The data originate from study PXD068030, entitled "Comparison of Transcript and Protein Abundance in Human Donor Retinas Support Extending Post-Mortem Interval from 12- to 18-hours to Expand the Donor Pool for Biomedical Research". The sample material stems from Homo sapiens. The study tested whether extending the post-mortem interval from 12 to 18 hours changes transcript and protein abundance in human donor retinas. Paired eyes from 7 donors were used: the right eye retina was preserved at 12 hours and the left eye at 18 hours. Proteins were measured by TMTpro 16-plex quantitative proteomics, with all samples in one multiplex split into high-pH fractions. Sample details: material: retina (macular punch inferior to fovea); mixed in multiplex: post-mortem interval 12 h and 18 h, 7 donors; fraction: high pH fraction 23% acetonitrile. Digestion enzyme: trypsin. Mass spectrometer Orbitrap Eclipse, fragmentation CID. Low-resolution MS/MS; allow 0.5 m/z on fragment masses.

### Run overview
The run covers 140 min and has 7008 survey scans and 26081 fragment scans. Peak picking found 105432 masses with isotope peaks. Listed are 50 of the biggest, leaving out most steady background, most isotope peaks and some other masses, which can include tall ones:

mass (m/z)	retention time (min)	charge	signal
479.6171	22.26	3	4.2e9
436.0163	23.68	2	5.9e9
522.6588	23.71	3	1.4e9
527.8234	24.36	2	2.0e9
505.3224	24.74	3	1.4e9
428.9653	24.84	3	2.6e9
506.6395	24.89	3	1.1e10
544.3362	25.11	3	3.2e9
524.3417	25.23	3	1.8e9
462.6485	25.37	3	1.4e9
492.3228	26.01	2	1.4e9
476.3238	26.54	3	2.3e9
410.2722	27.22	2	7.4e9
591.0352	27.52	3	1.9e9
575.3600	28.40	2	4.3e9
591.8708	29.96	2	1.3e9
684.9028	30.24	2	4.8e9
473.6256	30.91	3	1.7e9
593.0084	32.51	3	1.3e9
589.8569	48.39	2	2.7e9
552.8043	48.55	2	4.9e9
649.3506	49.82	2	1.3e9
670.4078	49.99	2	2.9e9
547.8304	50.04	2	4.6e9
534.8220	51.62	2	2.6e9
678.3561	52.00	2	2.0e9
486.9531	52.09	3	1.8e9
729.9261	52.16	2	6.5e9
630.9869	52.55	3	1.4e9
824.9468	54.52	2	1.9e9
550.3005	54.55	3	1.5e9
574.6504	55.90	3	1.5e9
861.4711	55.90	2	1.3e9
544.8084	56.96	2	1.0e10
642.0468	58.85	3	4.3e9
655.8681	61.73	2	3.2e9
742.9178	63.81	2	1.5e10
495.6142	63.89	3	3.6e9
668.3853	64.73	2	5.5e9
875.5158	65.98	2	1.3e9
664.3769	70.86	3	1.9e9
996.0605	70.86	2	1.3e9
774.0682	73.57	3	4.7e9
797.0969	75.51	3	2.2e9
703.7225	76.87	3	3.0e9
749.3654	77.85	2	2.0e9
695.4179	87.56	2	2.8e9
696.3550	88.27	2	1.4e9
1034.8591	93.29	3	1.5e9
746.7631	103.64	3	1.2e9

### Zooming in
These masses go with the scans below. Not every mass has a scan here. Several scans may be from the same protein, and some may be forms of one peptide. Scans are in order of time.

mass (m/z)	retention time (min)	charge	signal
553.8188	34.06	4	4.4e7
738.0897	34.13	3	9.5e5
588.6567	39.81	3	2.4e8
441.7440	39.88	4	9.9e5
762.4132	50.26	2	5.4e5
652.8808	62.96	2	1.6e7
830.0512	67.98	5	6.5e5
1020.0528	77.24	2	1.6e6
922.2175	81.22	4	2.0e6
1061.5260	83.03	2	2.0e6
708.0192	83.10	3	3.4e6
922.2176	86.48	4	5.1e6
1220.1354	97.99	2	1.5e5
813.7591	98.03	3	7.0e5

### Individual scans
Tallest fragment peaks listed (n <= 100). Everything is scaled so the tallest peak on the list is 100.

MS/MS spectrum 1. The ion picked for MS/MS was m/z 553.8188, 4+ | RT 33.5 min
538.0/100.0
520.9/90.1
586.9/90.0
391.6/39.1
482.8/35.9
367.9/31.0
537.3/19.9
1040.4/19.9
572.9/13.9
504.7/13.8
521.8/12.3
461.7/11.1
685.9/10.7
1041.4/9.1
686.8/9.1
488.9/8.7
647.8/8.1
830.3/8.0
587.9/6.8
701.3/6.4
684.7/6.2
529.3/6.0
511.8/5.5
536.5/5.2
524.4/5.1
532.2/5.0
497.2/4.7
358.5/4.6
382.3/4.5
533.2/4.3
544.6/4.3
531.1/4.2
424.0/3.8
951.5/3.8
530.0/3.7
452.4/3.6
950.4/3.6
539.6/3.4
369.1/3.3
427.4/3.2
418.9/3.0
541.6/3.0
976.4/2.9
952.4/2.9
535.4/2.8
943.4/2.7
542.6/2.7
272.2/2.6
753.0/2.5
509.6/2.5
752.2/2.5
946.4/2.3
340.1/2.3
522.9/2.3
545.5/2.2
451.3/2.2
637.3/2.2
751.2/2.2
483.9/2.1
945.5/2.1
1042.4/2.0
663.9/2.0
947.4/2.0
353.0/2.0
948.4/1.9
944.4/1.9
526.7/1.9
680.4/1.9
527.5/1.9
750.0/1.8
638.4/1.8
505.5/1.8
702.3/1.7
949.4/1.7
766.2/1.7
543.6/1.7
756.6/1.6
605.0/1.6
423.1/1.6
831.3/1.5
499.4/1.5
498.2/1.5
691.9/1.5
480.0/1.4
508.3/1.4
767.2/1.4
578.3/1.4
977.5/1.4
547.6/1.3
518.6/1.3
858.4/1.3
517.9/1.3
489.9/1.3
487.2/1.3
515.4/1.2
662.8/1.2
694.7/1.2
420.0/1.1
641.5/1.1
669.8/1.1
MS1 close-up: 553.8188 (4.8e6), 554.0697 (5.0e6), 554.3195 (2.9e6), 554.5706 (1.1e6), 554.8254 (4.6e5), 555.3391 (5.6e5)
Assigned peaks: y2 = 272.2; y4 = 497.2; y6 = 701.3; y7 = 830.3; y8 = 943.4; y9 = 1040.4; y9++ = 520.9; b3++ = 482.8; b5++ = 586.9; b7+++ = 461.7; b8+++ = 504.7; b10+++ = 572.9; b12+++ = 647.8; y5-NH3 = 537.3; y4 iso1 = 498.2; y6 iso1 = 702.3; y7 iso1 = 831.3; y8 iso1 = 944.4; y9 iso1 = 1041.4
Putative IDs:
* [TMTpro]-K[TMTpro]VQHAPLEM[Oxidation]GPQPR 0.99

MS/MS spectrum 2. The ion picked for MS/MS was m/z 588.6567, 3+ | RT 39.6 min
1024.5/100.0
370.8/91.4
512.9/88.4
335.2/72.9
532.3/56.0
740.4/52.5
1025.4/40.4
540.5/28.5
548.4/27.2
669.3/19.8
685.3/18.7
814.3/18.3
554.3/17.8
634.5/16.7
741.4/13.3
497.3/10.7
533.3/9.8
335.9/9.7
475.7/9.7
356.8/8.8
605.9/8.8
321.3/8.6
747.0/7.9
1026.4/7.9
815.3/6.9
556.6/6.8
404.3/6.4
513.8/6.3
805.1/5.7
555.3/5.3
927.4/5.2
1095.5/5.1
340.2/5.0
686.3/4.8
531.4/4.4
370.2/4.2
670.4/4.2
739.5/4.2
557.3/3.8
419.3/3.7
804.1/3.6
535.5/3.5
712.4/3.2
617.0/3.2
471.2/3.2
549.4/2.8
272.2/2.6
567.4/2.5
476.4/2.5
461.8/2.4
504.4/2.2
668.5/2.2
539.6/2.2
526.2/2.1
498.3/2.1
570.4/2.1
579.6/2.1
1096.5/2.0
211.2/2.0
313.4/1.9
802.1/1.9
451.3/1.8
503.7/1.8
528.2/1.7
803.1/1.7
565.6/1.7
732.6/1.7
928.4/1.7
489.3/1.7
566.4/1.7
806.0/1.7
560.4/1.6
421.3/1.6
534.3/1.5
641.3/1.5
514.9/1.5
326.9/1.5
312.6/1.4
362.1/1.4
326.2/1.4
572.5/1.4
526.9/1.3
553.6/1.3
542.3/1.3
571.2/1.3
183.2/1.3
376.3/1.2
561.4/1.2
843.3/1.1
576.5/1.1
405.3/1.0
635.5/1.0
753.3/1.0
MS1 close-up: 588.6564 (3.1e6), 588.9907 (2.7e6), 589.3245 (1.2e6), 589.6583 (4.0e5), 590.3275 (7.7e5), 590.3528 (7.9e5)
Assigned peaks: y2 = 272.2; y4 = 497.3; y5 = 554.3; y6 = 685.3; y7 = 814.3; y8 = 927.4; y9 = 1024.5; y9++ = 512.9; y10 = 1095.5; y10++ = 548.4; y11++ = 617.0; b1 = 404.3; b2 = 532.3; b3 = 669.3; b3++ = 335.2; b4 = 740.4; b4++ = 370.8; b5++ = 419.3; b6++ = 475.7; b7++ = 540.5; b8++ = 605.9; b9++ = 634.5; b11++ = 747.0; a4 = 712.4; b1 iso1 = 405.3; y4 iso1 = 498.3; b2 iso1 = 533.3; y5 iso1 = 555.3; b3 iso1 = 670.4; y6 iso1 = 686.3; b4 iso1 = 741.4; y7 iso1 = 815.3; y8 iso1 = 928.4; y9 iso1 = 1025.4; y10 iso1 = 1096.5
Putative IDs:
* [TMTpro]-VQHAPLEMGPQPR 0.99

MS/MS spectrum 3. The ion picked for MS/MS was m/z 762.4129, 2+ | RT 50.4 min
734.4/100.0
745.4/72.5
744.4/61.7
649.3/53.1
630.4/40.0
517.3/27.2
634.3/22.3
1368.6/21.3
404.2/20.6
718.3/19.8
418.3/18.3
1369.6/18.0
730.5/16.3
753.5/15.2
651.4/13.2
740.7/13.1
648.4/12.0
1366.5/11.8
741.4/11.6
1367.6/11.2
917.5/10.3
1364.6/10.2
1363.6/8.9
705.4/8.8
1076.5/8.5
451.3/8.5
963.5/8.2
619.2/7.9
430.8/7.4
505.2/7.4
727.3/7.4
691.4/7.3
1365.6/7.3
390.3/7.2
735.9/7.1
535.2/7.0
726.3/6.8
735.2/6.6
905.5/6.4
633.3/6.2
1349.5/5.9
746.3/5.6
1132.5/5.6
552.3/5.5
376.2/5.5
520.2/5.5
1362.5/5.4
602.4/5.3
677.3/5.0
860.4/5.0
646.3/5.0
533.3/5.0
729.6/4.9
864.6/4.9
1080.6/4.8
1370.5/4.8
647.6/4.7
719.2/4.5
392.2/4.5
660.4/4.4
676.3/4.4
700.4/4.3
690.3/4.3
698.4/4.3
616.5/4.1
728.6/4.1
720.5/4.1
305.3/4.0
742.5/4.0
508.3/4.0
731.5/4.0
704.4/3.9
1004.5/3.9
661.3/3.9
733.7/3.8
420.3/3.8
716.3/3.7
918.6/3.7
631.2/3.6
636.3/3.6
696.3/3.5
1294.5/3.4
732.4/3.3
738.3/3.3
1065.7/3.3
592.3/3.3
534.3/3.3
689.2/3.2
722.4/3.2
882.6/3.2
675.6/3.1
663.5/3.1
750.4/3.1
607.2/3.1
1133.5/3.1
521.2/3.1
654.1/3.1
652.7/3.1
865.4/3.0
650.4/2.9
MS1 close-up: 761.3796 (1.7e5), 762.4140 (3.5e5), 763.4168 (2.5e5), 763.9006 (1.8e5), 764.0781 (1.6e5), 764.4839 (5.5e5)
Assigned peaks: y6 = 660.4; y8 = 905.5; y9 = 1004.5; y10 = 1132.5; b1 = 392.2; b2 = 520.2; b3 = 619.2; b4 = 750.4; b5 = 864.6; b6 = 963.5; b7 = 1076.5; b3-NH3 = 602.4; a4 = 722.4; precursor-H2O++ = 753.5
Putative IDs:
* [TMTpro]-SQVMNVIGSER 0.90

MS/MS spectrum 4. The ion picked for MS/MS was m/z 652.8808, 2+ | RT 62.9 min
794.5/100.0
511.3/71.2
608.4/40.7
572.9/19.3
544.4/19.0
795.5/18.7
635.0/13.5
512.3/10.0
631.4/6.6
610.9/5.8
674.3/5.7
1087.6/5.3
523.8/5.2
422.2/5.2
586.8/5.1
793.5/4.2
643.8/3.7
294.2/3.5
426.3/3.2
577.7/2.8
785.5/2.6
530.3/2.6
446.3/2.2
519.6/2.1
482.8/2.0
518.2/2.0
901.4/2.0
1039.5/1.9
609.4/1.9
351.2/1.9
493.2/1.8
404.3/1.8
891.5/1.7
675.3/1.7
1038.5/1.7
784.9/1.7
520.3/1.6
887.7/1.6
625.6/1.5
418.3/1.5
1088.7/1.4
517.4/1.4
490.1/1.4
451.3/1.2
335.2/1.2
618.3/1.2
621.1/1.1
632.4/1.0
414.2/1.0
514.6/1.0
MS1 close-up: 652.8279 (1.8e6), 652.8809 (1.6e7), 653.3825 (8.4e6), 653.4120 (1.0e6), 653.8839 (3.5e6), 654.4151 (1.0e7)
Assigned peaks: y6 = 511.3; y7 = 674.3; b3 = 631.4; b4 = 794.5; b7 = 1087.6; precursor-H2O++ = 643.8; y6 iso1 = 512.3; b3 iso1 = 632.4; y7 iso1 = 675.3; b4 iso1 = 795.5; b7 iso1 = 1088.7
Putative IDs:
* [TMTpro]-VQVYPPVGAA 0.99

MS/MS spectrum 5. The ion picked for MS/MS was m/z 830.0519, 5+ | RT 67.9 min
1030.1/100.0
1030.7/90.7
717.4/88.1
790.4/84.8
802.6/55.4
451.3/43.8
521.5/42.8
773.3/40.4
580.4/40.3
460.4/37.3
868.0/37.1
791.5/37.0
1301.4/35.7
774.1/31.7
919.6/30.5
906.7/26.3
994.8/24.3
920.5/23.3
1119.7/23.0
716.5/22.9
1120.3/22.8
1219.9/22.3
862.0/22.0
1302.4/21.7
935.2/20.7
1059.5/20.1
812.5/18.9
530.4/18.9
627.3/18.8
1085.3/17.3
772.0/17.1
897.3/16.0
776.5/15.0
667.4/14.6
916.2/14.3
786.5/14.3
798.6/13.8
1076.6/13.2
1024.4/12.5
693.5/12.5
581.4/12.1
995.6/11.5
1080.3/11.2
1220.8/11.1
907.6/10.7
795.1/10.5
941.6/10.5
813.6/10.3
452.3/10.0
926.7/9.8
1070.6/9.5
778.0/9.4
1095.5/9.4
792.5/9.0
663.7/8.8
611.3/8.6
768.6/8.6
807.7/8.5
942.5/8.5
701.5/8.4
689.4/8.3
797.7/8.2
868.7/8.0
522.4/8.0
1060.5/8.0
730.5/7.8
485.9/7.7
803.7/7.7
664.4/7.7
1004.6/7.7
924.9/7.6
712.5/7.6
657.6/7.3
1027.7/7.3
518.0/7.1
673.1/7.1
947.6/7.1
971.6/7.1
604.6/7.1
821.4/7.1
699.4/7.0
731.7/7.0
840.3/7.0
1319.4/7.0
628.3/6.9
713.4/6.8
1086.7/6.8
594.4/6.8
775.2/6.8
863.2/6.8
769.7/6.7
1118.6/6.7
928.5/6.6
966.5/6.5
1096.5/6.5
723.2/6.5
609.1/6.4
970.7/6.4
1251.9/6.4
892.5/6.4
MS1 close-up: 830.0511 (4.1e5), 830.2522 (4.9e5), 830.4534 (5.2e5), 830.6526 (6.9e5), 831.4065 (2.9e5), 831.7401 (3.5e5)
Assigned peaks: y1 = 451.3; y2 = 580.4; y3 = 693.5; y5 = 919.6; y5++ = 460.4; y18++ = 1080.3; y21+++ = 916.2; y22+++ = 935.2; y25+++ = 1030.1; b3 = 594.4; b5 = 790.4; b8 = 1059.5; b15++ = 994.8; b17++ = 1086.7; b21++ = 1251.9; b22++ = 1301.4; y7-NH3 = 1118.6; y1 iso1 = 452.3; y2 iso1 = 581.4; b5 iso1 = 791.5; b8 iso1 = 1060.5
Putative IDs:
* [TMTpro]-SDSPVPTAPTSGGPK[TMTpro]PSTASAVPELATDPELEK[TMTpro] 0.99

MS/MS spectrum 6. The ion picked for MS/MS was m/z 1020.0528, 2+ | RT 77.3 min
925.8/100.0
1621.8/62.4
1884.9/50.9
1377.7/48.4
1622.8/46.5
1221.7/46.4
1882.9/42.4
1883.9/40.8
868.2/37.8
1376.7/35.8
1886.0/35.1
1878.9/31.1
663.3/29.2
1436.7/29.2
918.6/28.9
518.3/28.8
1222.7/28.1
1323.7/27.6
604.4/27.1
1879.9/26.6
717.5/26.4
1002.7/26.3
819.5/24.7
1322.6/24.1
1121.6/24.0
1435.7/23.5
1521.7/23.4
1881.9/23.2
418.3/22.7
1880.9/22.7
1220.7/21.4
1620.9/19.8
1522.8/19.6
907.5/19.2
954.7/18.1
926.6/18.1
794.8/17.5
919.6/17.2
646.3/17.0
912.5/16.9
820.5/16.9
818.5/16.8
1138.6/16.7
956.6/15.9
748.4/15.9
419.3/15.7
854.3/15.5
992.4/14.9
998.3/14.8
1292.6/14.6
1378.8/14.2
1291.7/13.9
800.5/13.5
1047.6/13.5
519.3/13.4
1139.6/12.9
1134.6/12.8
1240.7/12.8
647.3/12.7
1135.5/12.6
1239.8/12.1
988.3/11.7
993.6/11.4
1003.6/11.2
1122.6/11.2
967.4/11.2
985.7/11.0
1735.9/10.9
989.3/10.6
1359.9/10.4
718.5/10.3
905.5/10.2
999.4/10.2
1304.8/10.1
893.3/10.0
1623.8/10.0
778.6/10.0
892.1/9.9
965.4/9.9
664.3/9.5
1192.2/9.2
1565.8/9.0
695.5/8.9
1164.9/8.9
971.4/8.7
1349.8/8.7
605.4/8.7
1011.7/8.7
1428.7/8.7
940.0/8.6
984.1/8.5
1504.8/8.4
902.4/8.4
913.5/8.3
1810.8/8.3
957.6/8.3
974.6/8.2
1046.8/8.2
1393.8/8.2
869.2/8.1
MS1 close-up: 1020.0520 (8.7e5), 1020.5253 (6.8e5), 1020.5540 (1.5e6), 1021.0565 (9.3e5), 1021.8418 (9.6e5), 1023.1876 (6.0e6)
Assigned peaks: y3 = 419.3; y4 = 518.3; y5 = 647.3; y6 = 748.4; y7 = 819.5; y8 = 918.6; y9 = 1047.6; y10 = 1134.6; y11 = 1221.7; y12 = 1322.6; y13 = 1435.7; y15 = 1621.8; b1 = 418.3; b3 = 604.4; b4 = 717.5; b5 = 818.5; b6 = 905.5; b8 = 1121.6; b9 = 1220.7; b10 = 1291.7; b12 = 1521.7; b13 = 1620.9; b5-H2O = 800.5; b7-H2O = 974.6; y4 iso1 = 519.3; b3 iso1 = 605.4; b4 iso1 = 718.5; y7 iso1 = 820.5; y8 iso1 = 919.6; b8 iso1 = 1122.6; y11 iso1 = 1222.7; b12 iso1 = 1522.8; y15 iso1 = 1622.8
Putative IDs:
* [TMTpro]-LGELTSSEVATEVPFR 0.99

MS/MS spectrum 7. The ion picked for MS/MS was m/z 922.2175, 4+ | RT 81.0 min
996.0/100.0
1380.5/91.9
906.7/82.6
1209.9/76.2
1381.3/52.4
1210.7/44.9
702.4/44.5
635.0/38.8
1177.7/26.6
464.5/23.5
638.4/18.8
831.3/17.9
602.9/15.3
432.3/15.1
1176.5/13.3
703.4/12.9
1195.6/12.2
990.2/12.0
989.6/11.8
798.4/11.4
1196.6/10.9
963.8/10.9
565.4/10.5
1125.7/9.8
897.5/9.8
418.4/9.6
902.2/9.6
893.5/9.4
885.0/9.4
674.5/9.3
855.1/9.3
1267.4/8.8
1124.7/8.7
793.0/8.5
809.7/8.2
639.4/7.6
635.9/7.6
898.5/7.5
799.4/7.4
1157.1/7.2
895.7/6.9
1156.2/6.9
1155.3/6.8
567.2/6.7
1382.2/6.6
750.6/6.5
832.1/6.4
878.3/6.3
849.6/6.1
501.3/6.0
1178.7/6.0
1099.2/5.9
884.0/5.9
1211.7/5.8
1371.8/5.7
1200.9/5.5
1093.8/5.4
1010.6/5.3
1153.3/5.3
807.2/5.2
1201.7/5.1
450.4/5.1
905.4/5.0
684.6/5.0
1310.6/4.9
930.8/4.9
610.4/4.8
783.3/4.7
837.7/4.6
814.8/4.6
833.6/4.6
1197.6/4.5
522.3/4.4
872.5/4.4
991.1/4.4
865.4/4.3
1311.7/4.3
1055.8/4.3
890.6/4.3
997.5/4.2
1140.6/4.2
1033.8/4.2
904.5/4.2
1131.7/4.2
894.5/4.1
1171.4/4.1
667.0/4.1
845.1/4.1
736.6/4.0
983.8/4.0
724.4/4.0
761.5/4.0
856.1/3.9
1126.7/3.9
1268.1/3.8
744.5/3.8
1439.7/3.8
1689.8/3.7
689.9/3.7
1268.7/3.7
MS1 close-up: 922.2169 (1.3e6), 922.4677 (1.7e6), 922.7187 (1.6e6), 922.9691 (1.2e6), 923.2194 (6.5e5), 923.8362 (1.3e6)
Assigned peaks: y4 = 522.3; y6 = 798.4; y7 = 897.5; y8 = 1010.6; y10 = 1195.6; y11 = 1310.6; y16++ = 1125.7; y18++ = 1209.9; y19++ = 1267.4; y21++ = 1380.5; y23+++ = 996.0; b1 = 418.4; b2 = 565.4; b3 = 702.4; b5++ = 464.5; b8 = 1268.7; b8++ = 635.0; b16+++ = 831.3; b17+++ = 855.1; a3 = 674.5; y9 or b14++ = 1124.7; b3 iso1 = 703.4; y10 iso1 = 1196.6; y11 iso1 = 1311.7
Putative IDs:
* [TMTpro]-LM[Oxidation]HPQPEDPAK[TMTpro]ESYQDANLVFEEFAR 0.99

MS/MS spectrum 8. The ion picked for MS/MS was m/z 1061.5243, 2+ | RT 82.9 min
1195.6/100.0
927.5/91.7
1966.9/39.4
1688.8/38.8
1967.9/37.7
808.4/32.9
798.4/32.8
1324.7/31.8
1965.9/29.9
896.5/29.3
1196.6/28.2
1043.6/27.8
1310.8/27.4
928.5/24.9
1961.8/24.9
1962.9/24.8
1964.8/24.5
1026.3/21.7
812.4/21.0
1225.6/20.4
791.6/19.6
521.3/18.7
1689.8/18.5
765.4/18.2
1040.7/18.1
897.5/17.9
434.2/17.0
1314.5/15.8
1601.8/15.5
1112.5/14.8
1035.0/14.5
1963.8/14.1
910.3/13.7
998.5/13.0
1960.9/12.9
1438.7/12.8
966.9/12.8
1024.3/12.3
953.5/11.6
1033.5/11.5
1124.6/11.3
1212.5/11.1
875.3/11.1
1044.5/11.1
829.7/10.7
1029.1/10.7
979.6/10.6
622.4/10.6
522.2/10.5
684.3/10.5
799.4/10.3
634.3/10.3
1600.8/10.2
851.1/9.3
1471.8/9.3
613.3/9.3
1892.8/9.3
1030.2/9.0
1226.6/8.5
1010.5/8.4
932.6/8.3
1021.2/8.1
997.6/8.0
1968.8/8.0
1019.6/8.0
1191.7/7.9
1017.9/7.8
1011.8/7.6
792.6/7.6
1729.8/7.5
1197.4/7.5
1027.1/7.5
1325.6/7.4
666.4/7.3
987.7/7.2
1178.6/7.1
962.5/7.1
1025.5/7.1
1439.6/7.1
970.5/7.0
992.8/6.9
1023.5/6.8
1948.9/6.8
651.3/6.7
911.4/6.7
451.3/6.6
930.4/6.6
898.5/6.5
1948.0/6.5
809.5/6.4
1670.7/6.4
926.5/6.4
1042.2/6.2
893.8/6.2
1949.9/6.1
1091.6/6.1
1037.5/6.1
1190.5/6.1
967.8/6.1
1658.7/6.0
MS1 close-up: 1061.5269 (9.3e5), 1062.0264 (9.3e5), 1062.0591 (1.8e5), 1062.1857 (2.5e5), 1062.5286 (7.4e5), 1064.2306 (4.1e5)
Compared with scan 7, this peptide measures about 1563.81 Da lighter. Recurring here: scan 7's y4, y6, y7, y8, y10 and y11.
Assigned peaks: y4 = 522.2; y5 = 651.3; y6 = 798.4; y7 = 897.5; y8 = 1010.5; y9 = 1124.6; y10 = 1195.6; y11 = 1310.8; y12 = 1438.7; y13 = 1601.8; y14 = 1688.8; b1 = 434.2; b2 = 521.3; b3 = 684.3; b4 = 812.4; b5 = 927.5; b6 = 998.5; b7 = 1112.5; b8 = 1225.6; b9 = 1324.7; b10 = 1471.8; b11 = 1600.8; b12 = 1729.8; b14 = 1948.0; y5-NH3 = 634.3; y10-NH3 = 1178.6; y14-H2O = 1670.7; b3-H2O = 666.4; a6 = 970.5; y6 iso1 = 799.4; y7 iso1 = 898.5; b5 iso1 = 928.5; y10 iso1 = 1196.6; b8 iso1 = 1226.6; b9 iso1 = 1325.6; y12 iso1 = 1439.6; y14 iso1 = 1689.8; b14 iso1 = 1948.9
Putative IDs:
* [TMTpro]-ESYQDANLVFEEFAR 0.99

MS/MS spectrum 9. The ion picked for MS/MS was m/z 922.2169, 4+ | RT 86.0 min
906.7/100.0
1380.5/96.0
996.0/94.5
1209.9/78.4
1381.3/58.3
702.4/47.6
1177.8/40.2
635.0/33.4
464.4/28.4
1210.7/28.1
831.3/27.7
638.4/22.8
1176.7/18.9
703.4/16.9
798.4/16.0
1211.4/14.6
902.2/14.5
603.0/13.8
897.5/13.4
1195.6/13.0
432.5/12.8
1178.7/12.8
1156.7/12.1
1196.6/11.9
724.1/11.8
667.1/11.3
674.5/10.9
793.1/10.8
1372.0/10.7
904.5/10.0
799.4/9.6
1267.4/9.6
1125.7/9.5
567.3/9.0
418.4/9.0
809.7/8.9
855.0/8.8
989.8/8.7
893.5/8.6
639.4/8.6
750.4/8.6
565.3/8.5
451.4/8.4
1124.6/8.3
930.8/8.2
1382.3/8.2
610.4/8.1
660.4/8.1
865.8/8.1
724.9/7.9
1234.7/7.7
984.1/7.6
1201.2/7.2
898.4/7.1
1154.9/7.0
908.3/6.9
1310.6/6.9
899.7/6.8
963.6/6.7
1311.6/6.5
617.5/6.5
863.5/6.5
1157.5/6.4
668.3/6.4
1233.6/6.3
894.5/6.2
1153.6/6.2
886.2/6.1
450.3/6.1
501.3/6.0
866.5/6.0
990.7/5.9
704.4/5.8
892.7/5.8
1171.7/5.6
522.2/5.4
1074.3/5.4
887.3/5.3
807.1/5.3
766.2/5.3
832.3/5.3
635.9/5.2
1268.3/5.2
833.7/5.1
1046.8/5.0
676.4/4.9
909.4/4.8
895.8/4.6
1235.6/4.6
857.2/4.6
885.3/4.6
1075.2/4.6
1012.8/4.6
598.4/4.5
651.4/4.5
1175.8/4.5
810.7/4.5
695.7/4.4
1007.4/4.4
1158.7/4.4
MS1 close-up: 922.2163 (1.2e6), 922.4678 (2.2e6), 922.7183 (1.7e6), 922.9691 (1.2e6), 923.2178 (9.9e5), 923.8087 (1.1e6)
The same precursor as scan 7, but 5 min later. The peaks in common include scan 7's y6, y7, y10, y11, y18++, y19++, y21++ and y23+++.
Assigned peaks: y4 = 522.2; y5 = 651.4; y6 = 798.4; y7 = 897.5; y9 = 1124.6; y10 = 1195.6; y11 = 1310.6; y18++ = 1209.9; y19++ = 1267.4; y21++ = 1380.5; y23+++ = 996.0; b1 = 418.4; b2 = 565.3; b3 = 702.4; b5++ = 464.4; b7 = 1153.6; b8++ = 635.0; b14+++ = 750.4; b16+++ = 831.3; b17+++ = 855.0; b19+++ = 930.8; a3 = 674.5; y16++ or a7 = 1125.7; b3 iso1 = 703.4; y7 iso1 = 898.4; y10 iso1 = 1196.6; y11 iso1 = 1311.6
Putative IDs:
* [TMTpro]-LM[Oxidation]HPQPEDPAK[TMTpro]ESYQDANLVFEEFAR 0.99

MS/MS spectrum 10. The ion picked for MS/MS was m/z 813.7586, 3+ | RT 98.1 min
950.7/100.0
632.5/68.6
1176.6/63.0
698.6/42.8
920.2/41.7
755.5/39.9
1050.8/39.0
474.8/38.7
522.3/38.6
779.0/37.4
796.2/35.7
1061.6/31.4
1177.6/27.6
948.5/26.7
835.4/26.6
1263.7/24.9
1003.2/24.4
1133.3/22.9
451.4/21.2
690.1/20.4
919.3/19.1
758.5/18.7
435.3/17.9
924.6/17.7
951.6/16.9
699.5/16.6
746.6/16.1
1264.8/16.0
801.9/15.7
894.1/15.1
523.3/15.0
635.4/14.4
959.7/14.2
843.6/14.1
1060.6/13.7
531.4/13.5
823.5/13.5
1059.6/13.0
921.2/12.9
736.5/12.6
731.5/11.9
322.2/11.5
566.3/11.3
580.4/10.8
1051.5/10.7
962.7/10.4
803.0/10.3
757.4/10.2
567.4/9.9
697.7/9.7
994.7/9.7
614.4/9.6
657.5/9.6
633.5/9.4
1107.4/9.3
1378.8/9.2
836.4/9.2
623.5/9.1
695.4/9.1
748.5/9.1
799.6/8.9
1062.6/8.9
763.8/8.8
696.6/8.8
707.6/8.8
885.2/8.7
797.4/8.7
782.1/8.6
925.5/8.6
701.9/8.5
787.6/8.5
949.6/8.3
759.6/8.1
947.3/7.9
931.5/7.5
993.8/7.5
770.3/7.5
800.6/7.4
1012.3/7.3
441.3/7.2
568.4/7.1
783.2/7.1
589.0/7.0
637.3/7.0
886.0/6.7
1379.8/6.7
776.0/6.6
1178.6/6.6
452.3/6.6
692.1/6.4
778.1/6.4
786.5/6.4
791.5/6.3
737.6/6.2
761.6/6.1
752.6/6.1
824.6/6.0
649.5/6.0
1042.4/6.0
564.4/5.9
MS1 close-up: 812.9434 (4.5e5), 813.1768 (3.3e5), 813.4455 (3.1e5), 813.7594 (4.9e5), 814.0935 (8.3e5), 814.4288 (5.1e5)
Assigned peaks: y2 = 322.2; y3 = 435.3; y4 = 522.3; y5 = 635.4; y6 = 736.5; y7 = 823.5; y8 = 924.6; y11 = 1263.7; y11++ = 632.5; y12 = 1378.8; y12++ = 690.1; y13++ = 746.6; b5 = 835.4; b6 = 948.5; b6++ = 474.8; b7 = 1061.6; b8 = 1176.6; b9++ = 637.3; b10++ = 701.9; b11++ = 758.5; b15++ = 959.7; b16++ = 1003.2; b17++ = 1059.6; b18++ = 1133.3; b6-NH3 = 931.5; b13-H2O++ = 843.6; b14-H2O++ = 894.1; b15-H2O++ = 950.7; b17-H2O++ = 1050.8; b2-H2O or b7++ = 531.4; y4 iso1 = 523.3; y6 iso1 = 737.6; y7 iso1 = 824.6; b5 iso1 = 836.4; y8 iso1 = 925.5; b6 iso1 = 949.6; b7 iso1 = 1062.6; b8 iso1 = 1177.6; y11 iso1 = 1264.8; y12 iso1 = 1379.8
Putative IDs:
* [TMTpro]-DEDGNILDPELTSTISLFR 0.99

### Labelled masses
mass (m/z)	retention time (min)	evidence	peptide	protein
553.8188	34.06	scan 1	[TMTpro]-K[TMTpro]VQHAPLEM[Oxidation]GPQPR	SAG
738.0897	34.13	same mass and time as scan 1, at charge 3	[TMTpro]-K[TMTpro]VQHAPLEM[Oxidation]GPQPR	SAG
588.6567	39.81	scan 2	[TMTpro]-VQHAPLEMGPQPR	SAG
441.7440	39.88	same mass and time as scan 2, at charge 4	[TMTpro]-VQHAPLEMGPQPR	SAG
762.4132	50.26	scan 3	[TMTpro]-SQVMNVIGSER	DOCK1
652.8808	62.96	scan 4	[TMTpro]-VQVYPPVGAA	SAG
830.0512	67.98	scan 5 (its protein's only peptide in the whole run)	[TMTpro]-SDSPVPTAPTSGGPK[TMTpro]PSTASAVPELATDPELEK[TMTpro]	METTL3 (rests on one peptide)
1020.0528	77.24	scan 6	[TMTpro]-LGELTSSEVATEVPFR	SAG
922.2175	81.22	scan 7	[TMTpro]-LM[Oxidation]HPQPEDPAK[TMTpro]ESYQDANLVFEEFAR	SAG
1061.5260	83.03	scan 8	[TMTpro]-ESYQDANLVFEEFAR	SAG
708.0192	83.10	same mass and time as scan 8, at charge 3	[TMTpro]-ESYQDANLVFEEFAR	SAG
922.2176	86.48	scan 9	[TMTpro]-LM[Oxidation]HPQPEDPAK[TMTpro]ESYQDANLVFEEFAR	SAG
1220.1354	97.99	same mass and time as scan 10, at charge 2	[TMTpro]-DEDGNILDPELTSTISLFR	DOCK1
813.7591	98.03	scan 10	[TMTpro]-DEDGNILDPELTSTISLFR	DOCK1

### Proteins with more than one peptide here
- Scans 1, 2, 4, 6, 7, 8 and 9: 6 peptides of S-arrestin (SAG, P10523). These scans cover residues 92-101, 180-193 and 343-384 of its 405 residues.
- Scans 3 and 10: 2 peptides of Dedicator of cytokinesis protein 1 (DOCK1, Q14185). These scans cover residues 168-186 and 1743-1753 of its 1865 residues.